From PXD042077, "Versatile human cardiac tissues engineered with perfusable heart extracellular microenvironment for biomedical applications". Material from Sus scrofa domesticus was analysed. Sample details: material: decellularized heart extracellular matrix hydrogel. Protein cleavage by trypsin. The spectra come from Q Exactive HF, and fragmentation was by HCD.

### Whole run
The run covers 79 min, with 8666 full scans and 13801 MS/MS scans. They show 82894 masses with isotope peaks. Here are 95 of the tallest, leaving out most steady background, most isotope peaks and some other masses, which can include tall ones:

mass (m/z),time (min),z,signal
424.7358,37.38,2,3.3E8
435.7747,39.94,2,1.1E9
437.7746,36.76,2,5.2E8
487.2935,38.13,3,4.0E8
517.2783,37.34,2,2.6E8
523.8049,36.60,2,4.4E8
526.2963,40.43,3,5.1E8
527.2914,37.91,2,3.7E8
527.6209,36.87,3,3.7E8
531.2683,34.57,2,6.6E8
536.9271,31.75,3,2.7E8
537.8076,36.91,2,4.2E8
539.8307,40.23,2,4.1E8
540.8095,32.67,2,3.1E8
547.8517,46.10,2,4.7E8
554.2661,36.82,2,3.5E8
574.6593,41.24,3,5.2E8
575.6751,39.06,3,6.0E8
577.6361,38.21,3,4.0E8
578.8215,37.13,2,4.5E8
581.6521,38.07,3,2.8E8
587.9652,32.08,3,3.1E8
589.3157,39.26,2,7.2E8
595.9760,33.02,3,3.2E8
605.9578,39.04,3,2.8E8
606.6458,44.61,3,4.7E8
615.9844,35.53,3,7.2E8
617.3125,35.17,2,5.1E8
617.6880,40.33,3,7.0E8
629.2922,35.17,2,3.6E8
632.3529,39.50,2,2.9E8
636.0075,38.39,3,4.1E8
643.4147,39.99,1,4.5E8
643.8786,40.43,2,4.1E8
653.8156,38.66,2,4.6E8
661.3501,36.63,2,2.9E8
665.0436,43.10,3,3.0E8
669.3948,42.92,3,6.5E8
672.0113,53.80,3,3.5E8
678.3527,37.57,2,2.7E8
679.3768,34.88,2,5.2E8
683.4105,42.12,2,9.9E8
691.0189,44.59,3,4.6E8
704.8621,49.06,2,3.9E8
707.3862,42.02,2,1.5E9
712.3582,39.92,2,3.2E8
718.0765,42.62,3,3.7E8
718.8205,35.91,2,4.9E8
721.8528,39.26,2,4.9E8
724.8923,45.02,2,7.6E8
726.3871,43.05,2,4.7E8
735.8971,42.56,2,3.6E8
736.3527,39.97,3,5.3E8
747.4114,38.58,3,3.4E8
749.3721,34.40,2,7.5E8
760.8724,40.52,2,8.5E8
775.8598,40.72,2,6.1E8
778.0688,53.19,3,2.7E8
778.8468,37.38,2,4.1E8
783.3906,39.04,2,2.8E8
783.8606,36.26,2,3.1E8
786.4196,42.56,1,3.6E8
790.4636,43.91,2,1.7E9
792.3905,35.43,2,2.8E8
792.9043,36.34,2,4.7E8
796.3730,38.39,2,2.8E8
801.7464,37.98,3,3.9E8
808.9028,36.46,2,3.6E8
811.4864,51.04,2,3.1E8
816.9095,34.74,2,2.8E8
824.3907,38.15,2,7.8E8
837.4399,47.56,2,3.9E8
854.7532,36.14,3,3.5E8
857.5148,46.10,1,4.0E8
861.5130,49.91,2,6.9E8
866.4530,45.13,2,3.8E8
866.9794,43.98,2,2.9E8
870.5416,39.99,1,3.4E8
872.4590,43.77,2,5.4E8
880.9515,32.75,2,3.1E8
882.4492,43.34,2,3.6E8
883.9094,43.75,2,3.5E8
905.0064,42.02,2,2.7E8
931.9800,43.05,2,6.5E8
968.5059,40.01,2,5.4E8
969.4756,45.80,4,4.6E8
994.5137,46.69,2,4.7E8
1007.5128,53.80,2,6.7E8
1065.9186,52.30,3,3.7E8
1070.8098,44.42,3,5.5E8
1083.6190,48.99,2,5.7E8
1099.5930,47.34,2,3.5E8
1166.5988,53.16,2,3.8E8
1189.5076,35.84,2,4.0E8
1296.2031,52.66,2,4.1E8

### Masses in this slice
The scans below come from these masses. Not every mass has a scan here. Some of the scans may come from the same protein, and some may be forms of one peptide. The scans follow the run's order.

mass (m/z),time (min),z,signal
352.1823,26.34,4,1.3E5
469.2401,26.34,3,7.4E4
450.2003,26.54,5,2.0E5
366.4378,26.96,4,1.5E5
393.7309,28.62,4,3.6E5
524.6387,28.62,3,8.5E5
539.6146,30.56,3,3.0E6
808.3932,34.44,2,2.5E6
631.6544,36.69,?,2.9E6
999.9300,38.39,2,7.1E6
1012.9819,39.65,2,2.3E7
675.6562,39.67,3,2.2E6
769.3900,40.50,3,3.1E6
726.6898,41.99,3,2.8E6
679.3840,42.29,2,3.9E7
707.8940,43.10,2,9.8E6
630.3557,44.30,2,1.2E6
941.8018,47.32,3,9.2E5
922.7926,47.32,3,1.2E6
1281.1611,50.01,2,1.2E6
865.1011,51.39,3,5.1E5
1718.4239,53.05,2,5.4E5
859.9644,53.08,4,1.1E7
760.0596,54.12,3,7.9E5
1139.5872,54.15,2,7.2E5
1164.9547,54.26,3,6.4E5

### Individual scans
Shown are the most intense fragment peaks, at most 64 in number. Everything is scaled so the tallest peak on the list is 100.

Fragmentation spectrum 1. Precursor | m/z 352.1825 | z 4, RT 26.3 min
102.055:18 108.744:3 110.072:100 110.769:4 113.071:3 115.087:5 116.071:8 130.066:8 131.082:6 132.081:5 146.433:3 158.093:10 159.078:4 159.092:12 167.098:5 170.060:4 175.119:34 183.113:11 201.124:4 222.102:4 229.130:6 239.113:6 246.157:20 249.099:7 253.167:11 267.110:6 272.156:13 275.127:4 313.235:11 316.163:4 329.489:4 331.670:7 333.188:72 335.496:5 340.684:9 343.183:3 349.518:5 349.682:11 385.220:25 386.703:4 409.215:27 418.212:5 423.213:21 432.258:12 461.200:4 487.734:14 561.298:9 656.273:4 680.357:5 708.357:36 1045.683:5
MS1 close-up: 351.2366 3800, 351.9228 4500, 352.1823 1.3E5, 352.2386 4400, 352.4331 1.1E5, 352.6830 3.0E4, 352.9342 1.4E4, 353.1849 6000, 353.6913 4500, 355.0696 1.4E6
Possible sequences:
* LRDWHHEVSAR (0.99)
Labelled peaks: 175.12 = y1, 246.16 = y2, 333.19 = y3, 167.10 = y3++, 432.26 = y4, 561.30 = y5, 349.68 = y6++, 418.21 = y7++, 385.22 = b3, 708.36 = b5, 423.21 = b6++, 487.73 = b7++, 158.09 = y1-NH3, 229.13 = y2-NH3, 316.16 = y3-NH3, 253.17 = b2-NH3, 131.08 = internal SA-CO, 159.08 = internal SA, 239.11 = internal HE-CO, 249.10 = internal HE-H2O, 267.11 = internal HE, 275.13 = internal HH, 102.06 = E immonium, 110.07 = H immonium, 159.09 = W immonium

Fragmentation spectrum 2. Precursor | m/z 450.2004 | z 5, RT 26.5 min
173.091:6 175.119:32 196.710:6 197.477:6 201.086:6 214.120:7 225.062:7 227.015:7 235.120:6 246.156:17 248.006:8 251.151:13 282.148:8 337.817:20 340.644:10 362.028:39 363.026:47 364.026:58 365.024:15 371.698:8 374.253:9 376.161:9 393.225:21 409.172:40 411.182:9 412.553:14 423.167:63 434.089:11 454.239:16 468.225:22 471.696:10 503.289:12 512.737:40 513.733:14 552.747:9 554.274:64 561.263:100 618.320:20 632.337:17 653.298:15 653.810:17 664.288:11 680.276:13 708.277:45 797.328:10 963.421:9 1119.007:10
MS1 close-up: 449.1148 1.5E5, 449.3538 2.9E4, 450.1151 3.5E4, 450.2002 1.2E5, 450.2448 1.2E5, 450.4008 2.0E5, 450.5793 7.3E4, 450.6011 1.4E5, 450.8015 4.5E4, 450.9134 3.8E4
Possible sequences:
* HLC[Carbamidomethyl]C[Carbamidomethyl]HHPPSPARDEC[Carbamidomethyl]FAR (0.99)
Labelled peaks: 175.12 = y1, 246.16 = y2, 393.23 = y3, 797.33 = y6, 512.74 = y8++, 561.26 = y9++, 468.23 = y12+++, 251.15 = b2, 411.18 = b3, 708.28 = b5, 423.17 = b6++, 471.70 = b7++, 376.16 = b9+++, 664.29 = y5-H2O, 552.75 = y9-NH3++, 680.28 = a5, 235.12 = internal HP, 282.15 = internal PPS

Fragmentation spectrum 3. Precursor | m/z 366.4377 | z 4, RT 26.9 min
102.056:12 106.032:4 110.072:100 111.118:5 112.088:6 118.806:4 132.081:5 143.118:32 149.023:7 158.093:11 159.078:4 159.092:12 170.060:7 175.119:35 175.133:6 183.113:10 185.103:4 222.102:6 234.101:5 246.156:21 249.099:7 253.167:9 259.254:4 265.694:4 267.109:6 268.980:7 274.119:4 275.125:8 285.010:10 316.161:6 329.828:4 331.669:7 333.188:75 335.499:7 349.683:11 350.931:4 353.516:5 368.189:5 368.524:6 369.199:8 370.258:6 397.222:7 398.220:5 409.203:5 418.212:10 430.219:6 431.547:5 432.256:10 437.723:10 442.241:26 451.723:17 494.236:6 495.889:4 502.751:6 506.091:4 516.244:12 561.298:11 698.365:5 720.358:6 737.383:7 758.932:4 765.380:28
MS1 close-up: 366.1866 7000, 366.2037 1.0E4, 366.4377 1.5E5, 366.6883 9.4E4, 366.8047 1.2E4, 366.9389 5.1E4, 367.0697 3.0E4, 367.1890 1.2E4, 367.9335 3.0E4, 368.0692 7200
Relative to scan 1, the neutral mass is about 57.02 Da heavier. The peaks in common include scan 1's y1, y2, y3, y4, y5, y6++ and y7++. Moved by the same mass, divided by the ion's charge: scan 1's b3 to 442.24, b5 to 765.38, b6++ to 451.72, b7++ to 516.24.
Possible sequences:
* [Carbamidomethyl]-LRDWHHEVSAR (0.85)
* something unlisted (0.15)
Labelled peaks: 175.12 = y1, 246.16 = y2, 333.19 = y3, 432.26 = y4, 561.30 = y5, 698.37 = y6, 349.68 = y6++, 418.21 = y7++, 431.55 = y10+++, 442.24 = b3, 765.38 = b5, 451.72 = b6++, 516.24 = b7++, 158.09 = y1-NH3, 316.16 = y3-NH3, 409.20 = y7-H2O++, 143.12 = a1, 737.38 = a5, 159.08 = internal SA, 249.10 = internal HE-H2O, 267.11 = internal HE, 275.13 = internal HH, 102.06 = E immonium, 110.07 = H immonium, 112.09 = R-NH3 immonium, 159.09 = W immonium

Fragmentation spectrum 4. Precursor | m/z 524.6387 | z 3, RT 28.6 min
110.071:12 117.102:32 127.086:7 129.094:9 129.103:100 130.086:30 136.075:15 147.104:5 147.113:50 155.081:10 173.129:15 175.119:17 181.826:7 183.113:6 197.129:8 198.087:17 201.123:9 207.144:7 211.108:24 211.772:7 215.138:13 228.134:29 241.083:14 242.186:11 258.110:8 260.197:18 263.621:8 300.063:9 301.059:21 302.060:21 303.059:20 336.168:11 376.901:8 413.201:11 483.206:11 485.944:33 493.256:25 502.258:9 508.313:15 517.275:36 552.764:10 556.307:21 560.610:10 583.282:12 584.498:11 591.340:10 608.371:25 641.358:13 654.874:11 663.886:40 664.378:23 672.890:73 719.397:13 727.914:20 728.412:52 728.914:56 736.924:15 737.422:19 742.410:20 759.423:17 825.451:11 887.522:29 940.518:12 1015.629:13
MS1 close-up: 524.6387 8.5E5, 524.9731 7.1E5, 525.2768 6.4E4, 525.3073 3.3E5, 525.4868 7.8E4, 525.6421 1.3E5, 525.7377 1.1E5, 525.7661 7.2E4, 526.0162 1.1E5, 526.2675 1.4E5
Possible sequences:
* VQESLKKQEELLK (0.99)
Labelled peaks: 147.11 = y1, 260.20 = y2, 759.42 = y6, 887.52 = y7, 1015.63 = y8, 508.31 = y8++, 608.37 = y10++, 672.89 = y11++, 736.92 = y12++, 228.13 = b2, 129.10 = y1-H2O, 130.09 = y1-NH3, 242.19 = y2-H2O, 663.89 = y11-H2O++, 664.38 = y11-NH3++, 727.91 = y12-H2O++, 728.41 = y12-NH3++, 211.11 = b2-NH3, 728.91 = y12-NH3++ M+1, 737.42 = y12++ M+1

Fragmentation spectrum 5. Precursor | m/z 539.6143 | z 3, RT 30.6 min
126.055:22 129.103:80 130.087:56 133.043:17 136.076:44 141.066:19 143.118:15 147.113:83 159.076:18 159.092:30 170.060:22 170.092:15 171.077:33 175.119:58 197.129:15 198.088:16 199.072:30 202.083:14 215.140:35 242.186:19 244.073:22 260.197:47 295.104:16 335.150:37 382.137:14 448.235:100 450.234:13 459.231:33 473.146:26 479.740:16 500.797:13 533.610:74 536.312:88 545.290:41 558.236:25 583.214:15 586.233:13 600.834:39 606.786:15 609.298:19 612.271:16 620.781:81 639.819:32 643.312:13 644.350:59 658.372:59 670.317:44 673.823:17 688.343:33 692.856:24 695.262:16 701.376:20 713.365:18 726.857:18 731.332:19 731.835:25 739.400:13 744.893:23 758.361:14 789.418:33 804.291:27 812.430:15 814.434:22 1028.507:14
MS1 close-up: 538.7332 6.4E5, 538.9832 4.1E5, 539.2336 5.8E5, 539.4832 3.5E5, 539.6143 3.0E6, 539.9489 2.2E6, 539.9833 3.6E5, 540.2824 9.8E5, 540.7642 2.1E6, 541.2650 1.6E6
Possible sequences:
* QSNSEANLREEVLK (0.99)
Labelled peaks: 147.11 = y1, 260.20 = y2, 500.80 = y8++, 536.31 = y9++, 600.83 = y10++, 644.35 = y11++, 701.38 = y12++, 744.89 = y13++, 129.10 = y1-H2O, 130.09 = y1-NH3, 242.19 = y2-H2O, 692.86 = y12-NH3++, 198.09 = b2-H2O, 199.07 = b2-NH3, 620.78 = b11-H2O++, 670.32 = b12-H2O++, 726.86 = b13-H2O++, 533.61 = precursor-H2O+++

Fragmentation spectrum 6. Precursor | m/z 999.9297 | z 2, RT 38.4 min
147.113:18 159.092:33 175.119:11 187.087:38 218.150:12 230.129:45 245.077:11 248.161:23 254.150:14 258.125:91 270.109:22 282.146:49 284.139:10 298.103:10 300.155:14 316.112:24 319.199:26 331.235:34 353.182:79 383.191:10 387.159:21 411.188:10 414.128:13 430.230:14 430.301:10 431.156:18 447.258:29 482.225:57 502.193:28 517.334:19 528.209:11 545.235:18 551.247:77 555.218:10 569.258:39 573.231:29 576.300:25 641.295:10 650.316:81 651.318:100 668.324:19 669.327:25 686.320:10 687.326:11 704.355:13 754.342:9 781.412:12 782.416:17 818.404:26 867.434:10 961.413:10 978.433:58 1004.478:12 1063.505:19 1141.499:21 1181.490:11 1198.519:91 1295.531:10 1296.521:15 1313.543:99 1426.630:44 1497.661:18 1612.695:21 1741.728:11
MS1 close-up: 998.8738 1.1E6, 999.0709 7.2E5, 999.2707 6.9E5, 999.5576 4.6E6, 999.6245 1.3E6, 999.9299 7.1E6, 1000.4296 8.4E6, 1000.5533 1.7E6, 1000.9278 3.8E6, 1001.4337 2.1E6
Possible sequences:
* AWEDALDGYC[Carbamidomethyl]NQEQATK (0.99)
Labelled peaks: 147.11 = y1, 248.16 = y2, 319.20 = y3, 447.26 = y4, 576.30 = y5, 704.36 = y6, 818.40 = y7, 978.43 = y8, 1141.50 = y9, 1198.52 = y10, 1313.54 = y11, 1426.63 = y12, 1497.66 = y13, 1612.70 = y14, 1741.73 = y15, 258.13 = b2, 502.19 = b4, 573.23 = b5, 686.32 = b6, 430.23 = y4-NH3, 687.33 = y6-NH3, 961.41 = y8-NH3, 1181.49 = y10-NH3, 1295.53 = y11-H2O, 1296.52 = y11-NH3, 555.22 = b5-H2O, 230.13 = a2, 545.24 = a5, 245.08 = internal ED, 298.10 = internal EDA-H2O, 300.16 = internal DAL, 316.11 = internal EDA, 431.16 = internal WED, 159.09 = W immonium

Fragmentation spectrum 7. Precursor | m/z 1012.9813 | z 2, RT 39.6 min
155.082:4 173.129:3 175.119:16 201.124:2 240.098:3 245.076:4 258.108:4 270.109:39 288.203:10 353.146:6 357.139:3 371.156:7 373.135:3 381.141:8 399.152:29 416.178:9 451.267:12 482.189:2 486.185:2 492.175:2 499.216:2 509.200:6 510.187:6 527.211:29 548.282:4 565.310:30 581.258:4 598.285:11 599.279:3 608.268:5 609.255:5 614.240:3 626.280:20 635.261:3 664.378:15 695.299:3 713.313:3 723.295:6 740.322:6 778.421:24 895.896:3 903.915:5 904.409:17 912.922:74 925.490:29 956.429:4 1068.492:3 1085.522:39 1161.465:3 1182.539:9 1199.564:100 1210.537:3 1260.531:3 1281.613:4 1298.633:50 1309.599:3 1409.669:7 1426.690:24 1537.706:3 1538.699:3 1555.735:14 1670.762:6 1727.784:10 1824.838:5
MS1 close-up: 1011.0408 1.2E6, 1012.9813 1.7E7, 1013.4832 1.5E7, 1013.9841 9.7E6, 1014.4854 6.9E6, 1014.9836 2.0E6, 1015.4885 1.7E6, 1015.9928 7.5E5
Possible sequences:
* LSPGDEQVNC[Carbamidomethyl]FNVNYLR (0.99)
Labelled peaks: 175.12 = y1, 288.20 = y2, 451.27 = y3, 565.31 = y4, 664.38 = y5, 778.42 = y6, 925.49 = y7, 1085.52 = y8, 1199.56 = y9, 1298.63 = y10, 1426.69 = y11, 1555.74 = y12, 1670.76 = y13, 1727.78 = y14, 1824.84 = y15, 912.92 = y15++, 956.43 = y16++, 201.12 = b2, 548.28 = y4-NH3, 1068.49 = y8-NH3, 1182.54 = y9-NH3, 1281.61 = y10-NH3, 1409.67 = y11-NH3, 1538.70 = y12-NH3, 903.92 = y15-H2O++, 904.41 = y15-NH3++, 581.26 = b6-H2O, 173.13 = a2, 155.08 = internal PG, 240.10 = internal EQ-H2O, 245.08 = internal DE, 258.11 = internal EQ, 270.11 = internal PGD, 357.14 = internal SPGD, 373.14 = internal DEQ, 399.15 = internal PGDE, 527.21 = internal PGDEQ, 626.28 = internal PGDEQV

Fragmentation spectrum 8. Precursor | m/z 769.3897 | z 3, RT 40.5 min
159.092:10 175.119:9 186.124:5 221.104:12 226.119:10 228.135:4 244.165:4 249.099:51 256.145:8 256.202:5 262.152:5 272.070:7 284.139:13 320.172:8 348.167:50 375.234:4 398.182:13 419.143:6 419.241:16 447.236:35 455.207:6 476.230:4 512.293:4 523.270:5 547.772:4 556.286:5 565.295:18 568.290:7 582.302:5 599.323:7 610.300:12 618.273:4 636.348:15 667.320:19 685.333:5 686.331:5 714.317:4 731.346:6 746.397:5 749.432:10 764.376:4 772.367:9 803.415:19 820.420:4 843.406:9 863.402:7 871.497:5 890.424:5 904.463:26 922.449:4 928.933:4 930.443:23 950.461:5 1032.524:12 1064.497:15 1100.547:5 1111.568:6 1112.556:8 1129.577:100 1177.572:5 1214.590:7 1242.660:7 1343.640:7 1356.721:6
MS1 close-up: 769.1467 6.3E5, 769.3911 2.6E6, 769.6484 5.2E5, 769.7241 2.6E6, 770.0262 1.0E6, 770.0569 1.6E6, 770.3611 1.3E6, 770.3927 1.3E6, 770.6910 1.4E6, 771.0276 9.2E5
Possible sequences:
* [Gln->pyro-Glu]-QHVVYGPWNLPQTGFSHLSR (0.99)
Labelled peaks: 175.12 = y1, 262.15 = y2, 375.23 = y3, 512.29 = y4, 599.32 = y5, 746.40 = y6, 803.42 = y7, 904.46 = y8, 1032.52 = y9, 1129.58 = y10, 565.30 = y10++, 1242.66 = y11, 1356.72 = y12, 820.42 = y14++, 249.10 = b2, 348.17 = b3, 447.24 = b4, 610.30 = b5, 667.32 = b6, 764.38 = b7, 950.46 = b8, 1064.50 = b9, 1177.57 = b10, 582.30 = y5-NH3, 1111.57 = y10-H2O, 1112.56 = y10-NH3, 556.29 = y10-H2O++, 772.37 = b14-NH3++, 221.10 = a2, 320.17 = a3, 419.24 = a4, 226.12 = internal PQ, 228.14 = internal NL, 256.15 = internal PW-CO, 284.14 = internal PW, 398.18 = internal PWN, 455.21 = internal GPWN, 159.09 = W immonium

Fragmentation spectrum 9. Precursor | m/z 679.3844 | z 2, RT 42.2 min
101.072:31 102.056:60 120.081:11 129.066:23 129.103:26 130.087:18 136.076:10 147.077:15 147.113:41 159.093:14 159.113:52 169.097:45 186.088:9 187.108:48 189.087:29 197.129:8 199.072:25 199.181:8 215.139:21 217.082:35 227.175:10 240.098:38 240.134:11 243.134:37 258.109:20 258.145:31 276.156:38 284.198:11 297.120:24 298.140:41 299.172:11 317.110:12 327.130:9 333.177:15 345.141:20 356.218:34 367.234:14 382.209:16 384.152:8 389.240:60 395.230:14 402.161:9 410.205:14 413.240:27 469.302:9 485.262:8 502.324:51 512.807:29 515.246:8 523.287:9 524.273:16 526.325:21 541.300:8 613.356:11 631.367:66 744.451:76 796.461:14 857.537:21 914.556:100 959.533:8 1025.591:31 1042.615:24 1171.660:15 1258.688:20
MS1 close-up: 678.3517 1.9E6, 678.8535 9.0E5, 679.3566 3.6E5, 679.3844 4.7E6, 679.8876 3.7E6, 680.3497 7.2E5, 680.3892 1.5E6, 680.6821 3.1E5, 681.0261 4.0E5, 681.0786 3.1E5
Possible sequences:
* VSEQGLIEILEK (0.99)
Labelled peaks: 147.11 = y1, 276.16 = y2, 389.24 = y3, 502.32 = y4, 631.37 = y5, 744.45 = y6, 857.54 = y7, 914.56 = y8, 1042.62 = y9, 1171.66 = y10, 1258.69 = y11, 187.11 = b2, 129.10 = y1-H2O, 130.09 = y1-NH3, 258.15 = y2-H2O, 613.36 = y5-H2O, 1025.59 = y9-NH3, 512.81 = y9-H2O++, 169.10 = b2-H2O, 298.14 = b3-H2O, 159.11 = a2, 186.09 = internal QG, 189.09 = internal SE-CO, 199.07 = internal SE-H2O, 199.18 = internal LI-CO, 215.14 = internal IE-CO, 217.08 = internal SE, 227.18 = internal LI, 240.10 = internal EQ-H2O, 243.13 = internal IE, 258.11 = internal EQ, 284.20 = internal GLI, 299.17 = internal QGL, 327.13 = internal SEQ-H2O, 345.14 = internal SEQ, 356.22 = internal LIE, 402.16 = internal SEQG, 413.24 = internal GLIE, 469.30 = internal LIEI, 485.26 = internal EILE, 101.07 = Q immonium, 102.06 = E immonium

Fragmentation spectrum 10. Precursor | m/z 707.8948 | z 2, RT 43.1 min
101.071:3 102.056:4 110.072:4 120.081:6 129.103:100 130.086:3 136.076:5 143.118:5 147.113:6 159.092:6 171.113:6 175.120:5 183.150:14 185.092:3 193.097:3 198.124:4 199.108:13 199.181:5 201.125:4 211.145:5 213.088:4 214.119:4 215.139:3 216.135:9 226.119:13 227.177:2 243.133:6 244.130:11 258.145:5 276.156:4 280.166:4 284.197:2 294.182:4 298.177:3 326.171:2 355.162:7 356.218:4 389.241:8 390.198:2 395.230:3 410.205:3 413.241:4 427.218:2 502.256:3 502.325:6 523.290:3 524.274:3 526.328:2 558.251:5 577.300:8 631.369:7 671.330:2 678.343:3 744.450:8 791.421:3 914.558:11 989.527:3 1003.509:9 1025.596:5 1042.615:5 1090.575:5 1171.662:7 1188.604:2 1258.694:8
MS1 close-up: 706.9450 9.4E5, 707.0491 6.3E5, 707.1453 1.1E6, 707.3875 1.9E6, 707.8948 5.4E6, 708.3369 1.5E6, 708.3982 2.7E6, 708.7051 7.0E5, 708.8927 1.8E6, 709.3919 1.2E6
Relative to scan 9, the neutral mass is about 57.02 Da heavier. The peaks in common include scan 9's y3, y4, y5, y6, y8, y9, y10 and y11. Shifted by that mass: scan 9's b2 to 244.13.
Possible sequences:
* [Carbamidomethyl]-VSEQGLIEILEK (0.90)
Labelled peaks: 147.11 = y1, 276.16 = y2, 389.24 = y3, 502.33 = y4, 631.37 = y5, 744.45 = y6, 914.56 = y8, 1042.62 = y9, 1171.66 = y10, 1258.69 = y11, 244.13 = b2, 558.25 = b5, 671.33 = b6, 130.09 = y1-NH3, 258.15 = y2-H2O, 1025.60 = y9-NH3, 226.12 = b2-H2O, 355.16 = b3-H2O, 129.10 = a1, 216.14 = a2, 143.12 = internal GL-CO, 171.11 = internal GL, 199.18 = internal LI-CO, 215.14 = internal IE-CO, 227.18 = internal LI, 243.13 = internal IE, 284.20 = internal GLI, 356.22 = internal LIE, 413.24 = internal GLIE, 101.07 = Q immonium, 102.06 = E immonium

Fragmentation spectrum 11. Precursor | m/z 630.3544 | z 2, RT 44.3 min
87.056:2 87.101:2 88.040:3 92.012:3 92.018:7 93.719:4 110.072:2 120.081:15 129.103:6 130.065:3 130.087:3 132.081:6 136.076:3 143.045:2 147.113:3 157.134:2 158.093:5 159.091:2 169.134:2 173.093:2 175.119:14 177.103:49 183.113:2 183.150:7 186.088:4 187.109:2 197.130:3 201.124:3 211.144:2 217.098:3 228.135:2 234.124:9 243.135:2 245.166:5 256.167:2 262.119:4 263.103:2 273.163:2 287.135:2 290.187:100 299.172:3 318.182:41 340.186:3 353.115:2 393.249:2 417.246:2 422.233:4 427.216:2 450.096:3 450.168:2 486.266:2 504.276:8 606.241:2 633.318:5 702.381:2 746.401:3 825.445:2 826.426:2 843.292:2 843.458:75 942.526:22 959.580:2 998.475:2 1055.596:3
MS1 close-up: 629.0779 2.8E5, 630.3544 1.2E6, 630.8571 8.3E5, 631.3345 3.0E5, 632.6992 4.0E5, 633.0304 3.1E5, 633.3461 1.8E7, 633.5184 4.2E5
Possible sequences:
* [Carbamidomethyl]-FLVPIESIER (0.85)
* something unlisted (0.15)
Labelled peaks: 175.12 = y1, 504.28 = y4, 633.32 = y5, 746.40 = y6, 422.23 = y7++, 942.53 = y8, 1055.60 = y9, 318.18 = b2, 417.25 = b3, 843.46 = b7, 158.09 = y1-NH3, 287.14 = y2-NH3, 486.27 = y4-H2O, 826.43 = y7-NH3, 825.45 = b7-H2O, 177.10 = a1, 290.19 = a2, 169.13 = internal VP-CO, 183.11 = internal SI-H2O, 183.15 = internal PI-CO, 197.13 = internal VP, 201.12 = internal SI, 211.14 = internal PI, 243.14 = internal IE, 340.19 = internal PIE, 427.22 = internal PIES, 120.08 = F immonium

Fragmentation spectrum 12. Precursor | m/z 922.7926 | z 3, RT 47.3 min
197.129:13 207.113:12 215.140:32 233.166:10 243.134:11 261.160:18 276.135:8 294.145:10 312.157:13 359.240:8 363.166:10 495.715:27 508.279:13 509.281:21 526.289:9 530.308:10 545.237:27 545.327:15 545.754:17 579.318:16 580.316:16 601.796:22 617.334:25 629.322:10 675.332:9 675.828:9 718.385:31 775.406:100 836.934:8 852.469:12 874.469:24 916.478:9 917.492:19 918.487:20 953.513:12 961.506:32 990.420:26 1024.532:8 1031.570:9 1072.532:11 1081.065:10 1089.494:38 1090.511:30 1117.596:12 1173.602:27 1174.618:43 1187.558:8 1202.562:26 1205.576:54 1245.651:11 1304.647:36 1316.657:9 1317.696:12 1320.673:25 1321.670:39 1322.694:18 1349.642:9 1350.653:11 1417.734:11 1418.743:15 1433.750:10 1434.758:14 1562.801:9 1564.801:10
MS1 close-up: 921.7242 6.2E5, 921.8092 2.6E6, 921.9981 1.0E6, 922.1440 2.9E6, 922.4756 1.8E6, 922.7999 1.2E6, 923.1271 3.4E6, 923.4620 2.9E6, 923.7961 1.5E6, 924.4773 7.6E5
Possible sequences:
* AC[Carbamidomethyl]EKDSLADVIFLVDESVGTSQNLR (0.99)
Labelled peaks: 530.31 = y4, 617.33 = y5, 718.39 = y6, 775.41 = y7, 874.47 = y8, 961.51 = y9, 1205.58 = y11, 1304.65 = y12, 1417.73 = y13, 1564.80 = y14, 990.42 = b9, 495.72 = b9++, 1089.49 = b10, 1202.56 = b11, 601.80 = b11++, 1349.64 = b12, 675.33 = b12++, 1072.53 = y10-H2O, 1187.56 = y11-H2O, 233.17 = internal IF-CO, 261.16 = internal IF, 675.83 = b12++ M+1, 1350.65 = b12 M+1, 1418.74 = y13 M+1

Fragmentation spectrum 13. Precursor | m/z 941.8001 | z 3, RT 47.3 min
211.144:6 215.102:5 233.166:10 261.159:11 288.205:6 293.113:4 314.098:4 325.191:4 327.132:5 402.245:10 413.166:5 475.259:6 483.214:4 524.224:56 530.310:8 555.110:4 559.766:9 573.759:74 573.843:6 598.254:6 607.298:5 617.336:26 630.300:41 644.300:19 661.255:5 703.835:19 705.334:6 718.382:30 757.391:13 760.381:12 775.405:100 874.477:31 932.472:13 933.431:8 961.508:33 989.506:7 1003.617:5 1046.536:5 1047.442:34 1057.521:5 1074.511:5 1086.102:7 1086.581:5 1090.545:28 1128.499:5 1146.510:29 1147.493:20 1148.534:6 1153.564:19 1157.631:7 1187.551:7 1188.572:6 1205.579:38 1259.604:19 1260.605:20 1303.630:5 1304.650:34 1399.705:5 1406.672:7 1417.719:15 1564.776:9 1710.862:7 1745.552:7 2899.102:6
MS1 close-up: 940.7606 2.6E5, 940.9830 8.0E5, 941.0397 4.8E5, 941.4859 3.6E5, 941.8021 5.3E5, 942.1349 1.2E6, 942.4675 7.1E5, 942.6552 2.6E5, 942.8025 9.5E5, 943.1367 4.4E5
Possible sequences:
* [Carbamidomethyl]-AC[Carbamidomethyl]EKDSLADVIFLVDESVGTSQNLR (0.40)
* AC[Carbamidomethyl]EK[Carbamidomethyl]DSLADVIFLVDESVGTSQNLR (0.10)
* AC[Carbamidomethyl]E[Carbamidomethyl]KDSLADVIFLVDESVGTSQNLR (0.05)
* something unlisted (0.45)
Labelled peaks for the leading candidate: 288.21 = y2, 402.25 = y3, 530.31 = y4, 617.34 = y5, 718.38 = y6, 775.41 = y7, 874.48 = y8, 961.51 = y9, 1090.55 = y10, 1205.58 = y11, 1304.65 = y12, 1417.72 = y13, 1564.78 = y14, 661.26 = b5, 1047.44 = b9, 524.22 = b9++, 1146.51 = b10, 573.76 = b10++, 1259.60 = b11, 630.30 = b11++, 1406.67 = b12, 703.84 = b12++, 760.38 = b13++, 757.39 = y7-H2O, 1187.55 = y11-H2O, 1399.71 = y13-H2O, 1128.50 = b10-H2O, 215.10 = internal DV, 233.17 = internal IF-CO, 261.16 = internal IF, 475.26 = internal DVIF, 1260.61 = b11 M+1

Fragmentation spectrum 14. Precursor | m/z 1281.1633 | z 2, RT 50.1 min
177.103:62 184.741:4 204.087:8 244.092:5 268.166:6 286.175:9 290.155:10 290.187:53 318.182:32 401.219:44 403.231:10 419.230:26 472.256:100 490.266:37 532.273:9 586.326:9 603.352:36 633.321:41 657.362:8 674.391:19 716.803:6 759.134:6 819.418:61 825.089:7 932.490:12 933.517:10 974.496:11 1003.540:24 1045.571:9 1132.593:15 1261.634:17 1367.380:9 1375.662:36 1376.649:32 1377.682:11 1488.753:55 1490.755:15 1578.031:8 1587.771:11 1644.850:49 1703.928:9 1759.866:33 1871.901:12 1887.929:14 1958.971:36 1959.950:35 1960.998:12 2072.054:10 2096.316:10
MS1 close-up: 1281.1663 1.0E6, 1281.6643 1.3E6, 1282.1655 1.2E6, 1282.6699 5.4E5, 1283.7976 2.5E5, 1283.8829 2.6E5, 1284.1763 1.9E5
Possible sequences:
* [Carbamidomethyl]-FLTALAQDGVINEEAISVTELDR (0.75)
* something unlisted (0.25)
Labelled peaks: 403.23 = y3, 532.27 = y4, 633.32 = y5, 819.42 = y7, 1003.54 = y9, 1132.59 = y10, 1261.63 = y11, 1375.66 = y12, 1488.75 = y13, 1644.85 = y15, 1759.87 = y16, 1887.93 = y17, 1958.97 = y18, 2072.05 = y19, 318.18 = b2, 419.23 = b3, 490.27 = b4, 603.35 = b5, 674.39 = b6, 974.50 = b9, 401.22 = b3-H2O, 472.26 = b4-H2O, 177.10 = a1, 290.19 = a2, 244.09 = internal QD, 268.17 = internal LTA-H2O, 286.18 = internal LTA

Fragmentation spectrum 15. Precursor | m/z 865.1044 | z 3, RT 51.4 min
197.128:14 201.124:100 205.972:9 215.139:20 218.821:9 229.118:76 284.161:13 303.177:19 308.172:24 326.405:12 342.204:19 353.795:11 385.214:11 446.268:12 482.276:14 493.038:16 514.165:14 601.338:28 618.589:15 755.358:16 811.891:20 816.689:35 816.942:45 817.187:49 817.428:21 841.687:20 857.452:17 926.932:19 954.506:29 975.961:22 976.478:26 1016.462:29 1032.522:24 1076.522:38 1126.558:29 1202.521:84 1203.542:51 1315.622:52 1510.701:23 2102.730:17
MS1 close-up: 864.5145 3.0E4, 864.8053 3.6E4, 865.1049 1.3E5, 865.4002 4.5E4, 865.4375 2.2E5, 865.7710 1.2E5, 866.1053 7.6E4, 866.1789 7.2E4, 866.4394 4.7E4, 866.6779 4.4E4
Possible sequences:
* DIITSIVNDLH[Carbamidomethyl]IWENNC[Carbamidomethyl]PVGAR (0.40)
* something unlisted (0.60)
Labelled peaks: 303.18 = y3, 1016.46 = y9, 1202.52 = y10, 1315.62 = y11, 755.36 = y12++, 811.89 = y13++, 975.96 = y16++, 1032.52 = y17++, 1126.56 = y19++, 229.12 = b2, 342.20 = b3, 385.21 = y4-NH3, 482.28 = y5-NH3, 201.12 = a2, 197.13 = internal PV, 215.14 = internal IT, 308.17 = internal LH[Carbamidomethyl]

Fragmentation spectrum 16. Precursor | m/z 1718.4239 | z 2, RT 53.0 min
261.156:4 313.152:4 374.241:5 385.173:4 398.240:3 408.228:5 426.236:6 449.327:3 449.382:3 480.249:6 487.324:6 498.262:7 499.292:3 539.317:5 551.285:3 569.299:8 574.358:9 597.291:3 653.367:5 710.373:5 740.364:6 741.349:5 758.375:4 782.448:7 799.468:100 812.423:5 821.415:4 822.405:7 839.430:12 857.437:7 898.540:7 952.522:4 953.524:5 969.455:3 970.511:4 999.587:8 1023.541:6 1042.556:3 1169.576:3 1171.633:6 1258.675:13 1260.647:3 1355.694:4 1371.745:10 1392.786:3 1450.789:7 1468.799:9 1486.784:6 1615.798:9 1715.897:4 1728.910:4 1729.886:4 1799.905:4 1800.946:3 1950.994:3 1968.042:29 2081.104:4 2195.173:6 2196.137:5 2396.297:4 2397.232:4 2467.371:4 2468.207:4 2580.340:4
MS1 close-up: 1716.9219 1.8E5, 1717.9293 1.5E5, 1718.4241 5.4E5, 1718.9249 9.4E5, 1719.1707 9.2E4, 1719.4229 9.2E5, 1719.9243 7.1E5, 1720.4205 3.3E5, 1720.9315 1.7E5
Possible sequences:
* EATTLANGVLASLNLPAAIEDISGDTVPQSILNK (0.99)
Labelled peaks: 261.16 = y2, 374.24 = y3, 487.32 = y4, 574.36 = y5, 799.47 = y7, 898.54 = y8, 999.59 = y9, 1171.63 = y11, 1258.68 = y12, 1371.75 = y13, 1486.78 = y14, 1615.80 = y15, 1728.91 = y16, 1799.91 = y17, 1968.04 = y19, 2081.10 = y20, 2195.17 = y21, 758.38 = b8, 857.44 = b9, 970.51 = b10, 1355.69 = b14, 1468.80 = b15, 782.45 = y7-NH3, 1950.99 = y19-NH3, 385.17 = b4-H2O, 498.26 = b5-H2O, 569.30 = b6-H2O, 740.36 = b8-H2O, 741.35 = b8-NH3, 839.43 = b9-H2O, 952.52 = b10-H2O, 1023.54 = b11-H2O, 1450.79 = b15-H2O, 313.15 = internal PQS, 426.24 = internal TVPQ, 539.32 = internal PQSIL, 597.29 = internal PAAIED, 653.37 = internal PQSILN

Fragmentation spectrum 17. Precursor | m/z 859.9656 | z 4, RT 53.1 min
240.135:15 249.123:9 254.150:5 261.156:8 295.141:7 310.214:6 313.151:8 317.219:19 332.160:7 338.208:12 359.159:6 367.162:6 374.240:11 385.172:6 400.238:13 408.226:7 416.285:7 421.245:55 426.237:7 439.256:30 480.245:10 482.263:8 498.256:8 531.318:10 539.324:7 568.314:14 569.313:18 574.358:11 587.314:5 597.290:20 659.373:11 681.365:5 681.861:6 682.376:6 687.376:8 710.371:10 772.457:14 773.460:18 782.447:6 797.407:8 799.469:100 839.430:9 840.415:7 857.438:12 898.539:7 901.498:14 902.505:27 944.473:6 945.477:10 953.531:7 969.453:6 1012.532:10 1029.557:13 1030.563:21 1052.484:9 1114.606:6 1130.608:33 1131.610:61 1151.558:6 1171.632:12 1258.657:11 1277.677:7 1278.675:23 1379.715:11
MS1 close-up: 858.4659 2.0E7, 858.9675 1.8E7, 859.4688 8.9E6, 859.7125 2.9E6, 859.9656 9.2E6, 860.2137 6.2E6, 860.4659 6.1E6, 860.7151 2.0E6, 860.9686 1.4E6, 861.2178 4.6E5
Possible sequences:
* EATTLANGVLASLNLPAAIEDISGDTVPQSILNK selected as M+1 (0.90)
Labelled peaks: 261.16 = y2, 374.24 = y3, 574.36 = y5, 799.47 = y7, 400.24 = y7++, 898.54 = y8, 1114.61 = y10, 1171.63 = y11, 1258.66 = y12, 857.44 = b9, 782.45 = y7-NH3, 385.17 = b4-H2O, 498.26 = b5-H2O, 839.43 = b9-H2O, 840.42 = b9-NH3, 240.14 = internal PAA, 295.14 = internal PQS-H2O, 313.15 = internal PQS, 426.24 = internal TVPQ, 482.26 = internal PAAIE, 597.29 = internal PAAIED

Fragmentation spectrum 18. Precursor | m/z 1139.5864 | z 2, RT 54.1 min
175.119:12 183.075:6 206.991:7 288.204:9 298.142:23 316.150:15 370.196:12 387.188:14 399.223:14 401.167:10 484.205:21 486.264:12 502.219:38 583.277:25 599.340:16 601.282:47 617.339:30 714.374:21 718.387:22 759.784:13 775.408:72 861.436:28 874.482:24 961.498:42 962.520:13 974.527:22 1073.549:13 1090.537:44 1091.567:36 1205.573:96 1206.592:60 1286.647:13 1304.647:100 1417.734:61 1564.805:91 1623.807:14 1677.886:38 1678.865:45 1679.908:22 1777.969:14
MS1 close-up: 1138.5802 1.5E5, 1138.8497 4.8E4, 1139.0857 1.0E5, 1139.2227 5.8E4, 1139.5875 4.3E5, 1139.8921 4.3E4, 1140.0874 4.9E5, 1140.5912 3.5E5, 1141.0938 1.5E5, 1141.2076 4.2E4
Relative to scan 12, this peptide measures about 488.20 Da lighter. Recurring here: scan 12's y6, y7, y8, y9, y11, y12, y13 and y14. Shifted by that mass: scan 12's b9 to 502.22 (b5 here), b10 to 601.28 (b6 here), b11 to 714.37 (b7 here), b12 to 861.44 (b8 here).
Possible sequences:
* DSLADVIFLVDESVGTSQNLR (0.99)
Labelled peaks: 175.12 = y1, 288.20 = y2, 617.34 = y5, 718.39 = y6, 775.41 = y7, 874.48 = y8, 961.50 = y9, 1090.54 = y10, 1205.57 = y11, 1304.65 = y12, 1417.73 = y13, 1564.81 = y14, 1677.89 = y15, 316.15 = b3, 387.19 = b4, 502.22 = b5, 601.28 = b6, 714.37 = b7, 861.44 = b8, 974.53 = b9, 1286.65 = y12-H2O, 1073.55 = y20-NH3++, 298.14 = b3-H2O, 484.21 = b5-H2O, 583.28 = b6-H2O, 399.22 = internal LADV

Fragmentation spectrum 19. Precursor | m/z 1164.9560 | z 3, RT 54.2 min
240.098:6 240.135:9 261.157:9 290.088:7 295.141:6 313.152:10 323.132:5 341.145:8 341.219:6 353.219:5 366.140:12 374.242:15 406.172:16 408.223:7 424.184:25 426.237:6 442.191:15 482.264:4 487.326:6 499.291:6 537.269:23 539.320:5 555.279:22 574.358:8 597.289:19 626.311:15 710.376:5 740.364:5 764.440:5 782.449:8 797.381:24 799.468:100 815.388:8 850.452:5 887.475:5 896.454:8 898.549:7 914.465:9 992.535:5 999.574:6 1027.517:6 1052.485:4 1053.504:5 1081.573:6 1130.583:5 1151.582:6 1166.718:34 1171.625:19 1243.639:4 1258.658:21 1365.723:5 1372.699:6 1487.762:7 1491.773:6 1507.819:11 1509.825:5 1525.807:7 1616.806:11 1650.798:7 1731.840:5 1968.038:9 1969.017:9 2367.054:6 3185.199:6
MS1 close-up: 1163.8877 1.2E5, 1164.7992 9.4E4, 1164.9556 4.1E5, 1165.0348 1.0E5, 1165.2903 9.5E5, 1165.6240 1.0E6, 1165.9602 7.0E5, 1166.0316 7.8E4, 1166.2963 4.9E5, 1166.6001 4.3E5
Possible sequences:
* [Carbamidomethyl]-EATTLANGVLASLNLPAAIEDISGDTVPQSILNK (0.30)
* something unlisted (0.70)
Labelled peaks: 261.16 = y2, 374.24 = y3, 487.33 = y4, 574.36 = y5, 799.47 = y7, 898.55 = y8, 999.57 = y9, 1171.63 = y11, 1258.66 = y12, 1968.04 = y19, 815.39 = b8, 914.47 = b9, 1525.81 = b15, 782.45 = y7-NH3, 240.10 = b2-H2O, 341.15 = b3-H2O, 442.19 = b4-H2O, 555.28 = b5-H2O, 626.31 = b6-H2O, 740.36 = b7-H2O, 797.38 = b8-H2O, 896.45 = b9-H2O, 1081.57 = b11-NH3, 1507.82 = b15-H2O, 240.14 = internal PAA, 295.14 = internal PQS-H2O, 313.15 = internal PQS, 341.22 = internal LNL, 353.22 = internal LPAA, 426.24 = internal TVPQ, 482.26 = internal PAAIE, 539.32 = internal PQSIL, 597.29 = internal PAAIED

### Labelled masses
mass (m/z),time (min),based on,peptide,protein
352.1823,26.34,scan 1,LRDWHHEVSAR,PDLIM5
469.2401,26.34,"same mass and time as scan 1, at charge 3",LRDWHHEVSAR,PDLIM5
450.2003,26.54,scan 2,HLC[Carbamidomethyl]C[Carbamidomethyl]HHPPSPARDEC[Carbamidomethyl]FAR,ECM1
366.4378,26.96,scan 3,[Carbamidomethyl]-LRDWHHEVSAR,PDLIM5
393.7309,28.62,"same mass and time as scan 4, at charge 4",VQESLKKQEELLK,PDCD6IP
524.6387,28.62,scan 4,VQESLKKQEELLK,PDCD6IP
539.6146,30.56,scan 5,QSNSEANLREEVLK,PDCD6IP
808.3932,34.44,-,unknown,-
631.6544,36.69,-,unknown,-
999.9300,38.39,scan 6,AWEDALDGYC[Carbamidomethyl]NQEQATK,ECM1
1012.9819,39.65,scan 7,LSPGDEQVNC[Carbamidomethyl]FNVNYLR,ECM1
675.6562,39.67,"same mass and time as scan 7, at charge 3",LSPGDEQVNC[Carbamidomethyl]FNVNYLR,ECM1
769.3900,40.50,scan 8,[Gln->pyro-Glu]-QHVVYGPWNLPQTGFSHLSR,ECM1
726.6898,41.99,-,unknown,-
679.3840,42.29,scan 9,VSEQGLIEILEK,PDCD5
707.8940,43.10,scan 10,[Carbamidomethyl]-VSEQGLIEILEK,PDCD5
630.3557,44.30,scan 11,[Carbamidomethyl]-FLVPIESIER,ENDOG
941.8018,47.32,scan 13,[Carbamidomethyl]-AC[Carbamidomethyl]EKDSLADVIFLVDESVGTSQNLR (only a guess),"COL6A5, if the peptide is right"
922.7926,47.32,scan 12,AC[Carbamidomethyl]EKDSLADVIFLVDESVGTSQNLR,COL6A5
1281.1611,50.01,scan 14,[Carbamidomethyl]-FLTALAQDGVINEEAISVTELDR (uncertain),"PDCD6IP, if the peptide is right"
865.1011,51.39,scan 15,DIITSIVNDLH[Carbamidomethyl]IWENNC[Carbamidomethyl]PVGAR (only a guess),"COL6A5, if the peptide is right"
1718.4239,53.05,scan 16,EATTLANGVLASLNLPAAIEDISGDTVPQSILNK,PDCD6IP
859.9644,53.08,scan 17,EATTLANGVLASLNLPAAIEDISGDTVPQSILNK selected as M+1,PDCD6IP
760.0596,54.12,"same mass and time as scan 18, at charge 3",DSLADVIFLVDESVGTSQNLR,COL6A5
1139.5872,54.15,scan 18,DSLADVIFLVDESVGTSQNLR,COL6A5
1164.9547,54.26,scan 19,[Carbamidomethyl]-EATTLANGVLASLNLPAAIEDISGDTVPQSILNK (only a guess),"PDCD6IP, if the peptide is right"

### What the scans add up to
- Scans 2, 6, 7 and 8: 4 peptides of Extracellular matrix protein 1 (ECM1, A0A0B8RTR5). These scans cover residues 187-206, 362-378, 382-399 and 490-506 of its 541 residues.
- Scans 4, 5, 16 and 17: 3 peptides of Programmed cell death 6-interacting protein (PDCD6IP, A0A8D0Q6H0). These scans cover residues 392-425, 620-632 and 646-659 of its 885 residues. Scans 14 and 19 may belong here too.
- Scans 12 and 18: 2 peptides of Collagen alpha-5(VI) chain (COL6A5, A0A8D1RIC6). These scans cover residues 223-247 of its 2593 residues. Scans 13 and 15 may belong here too.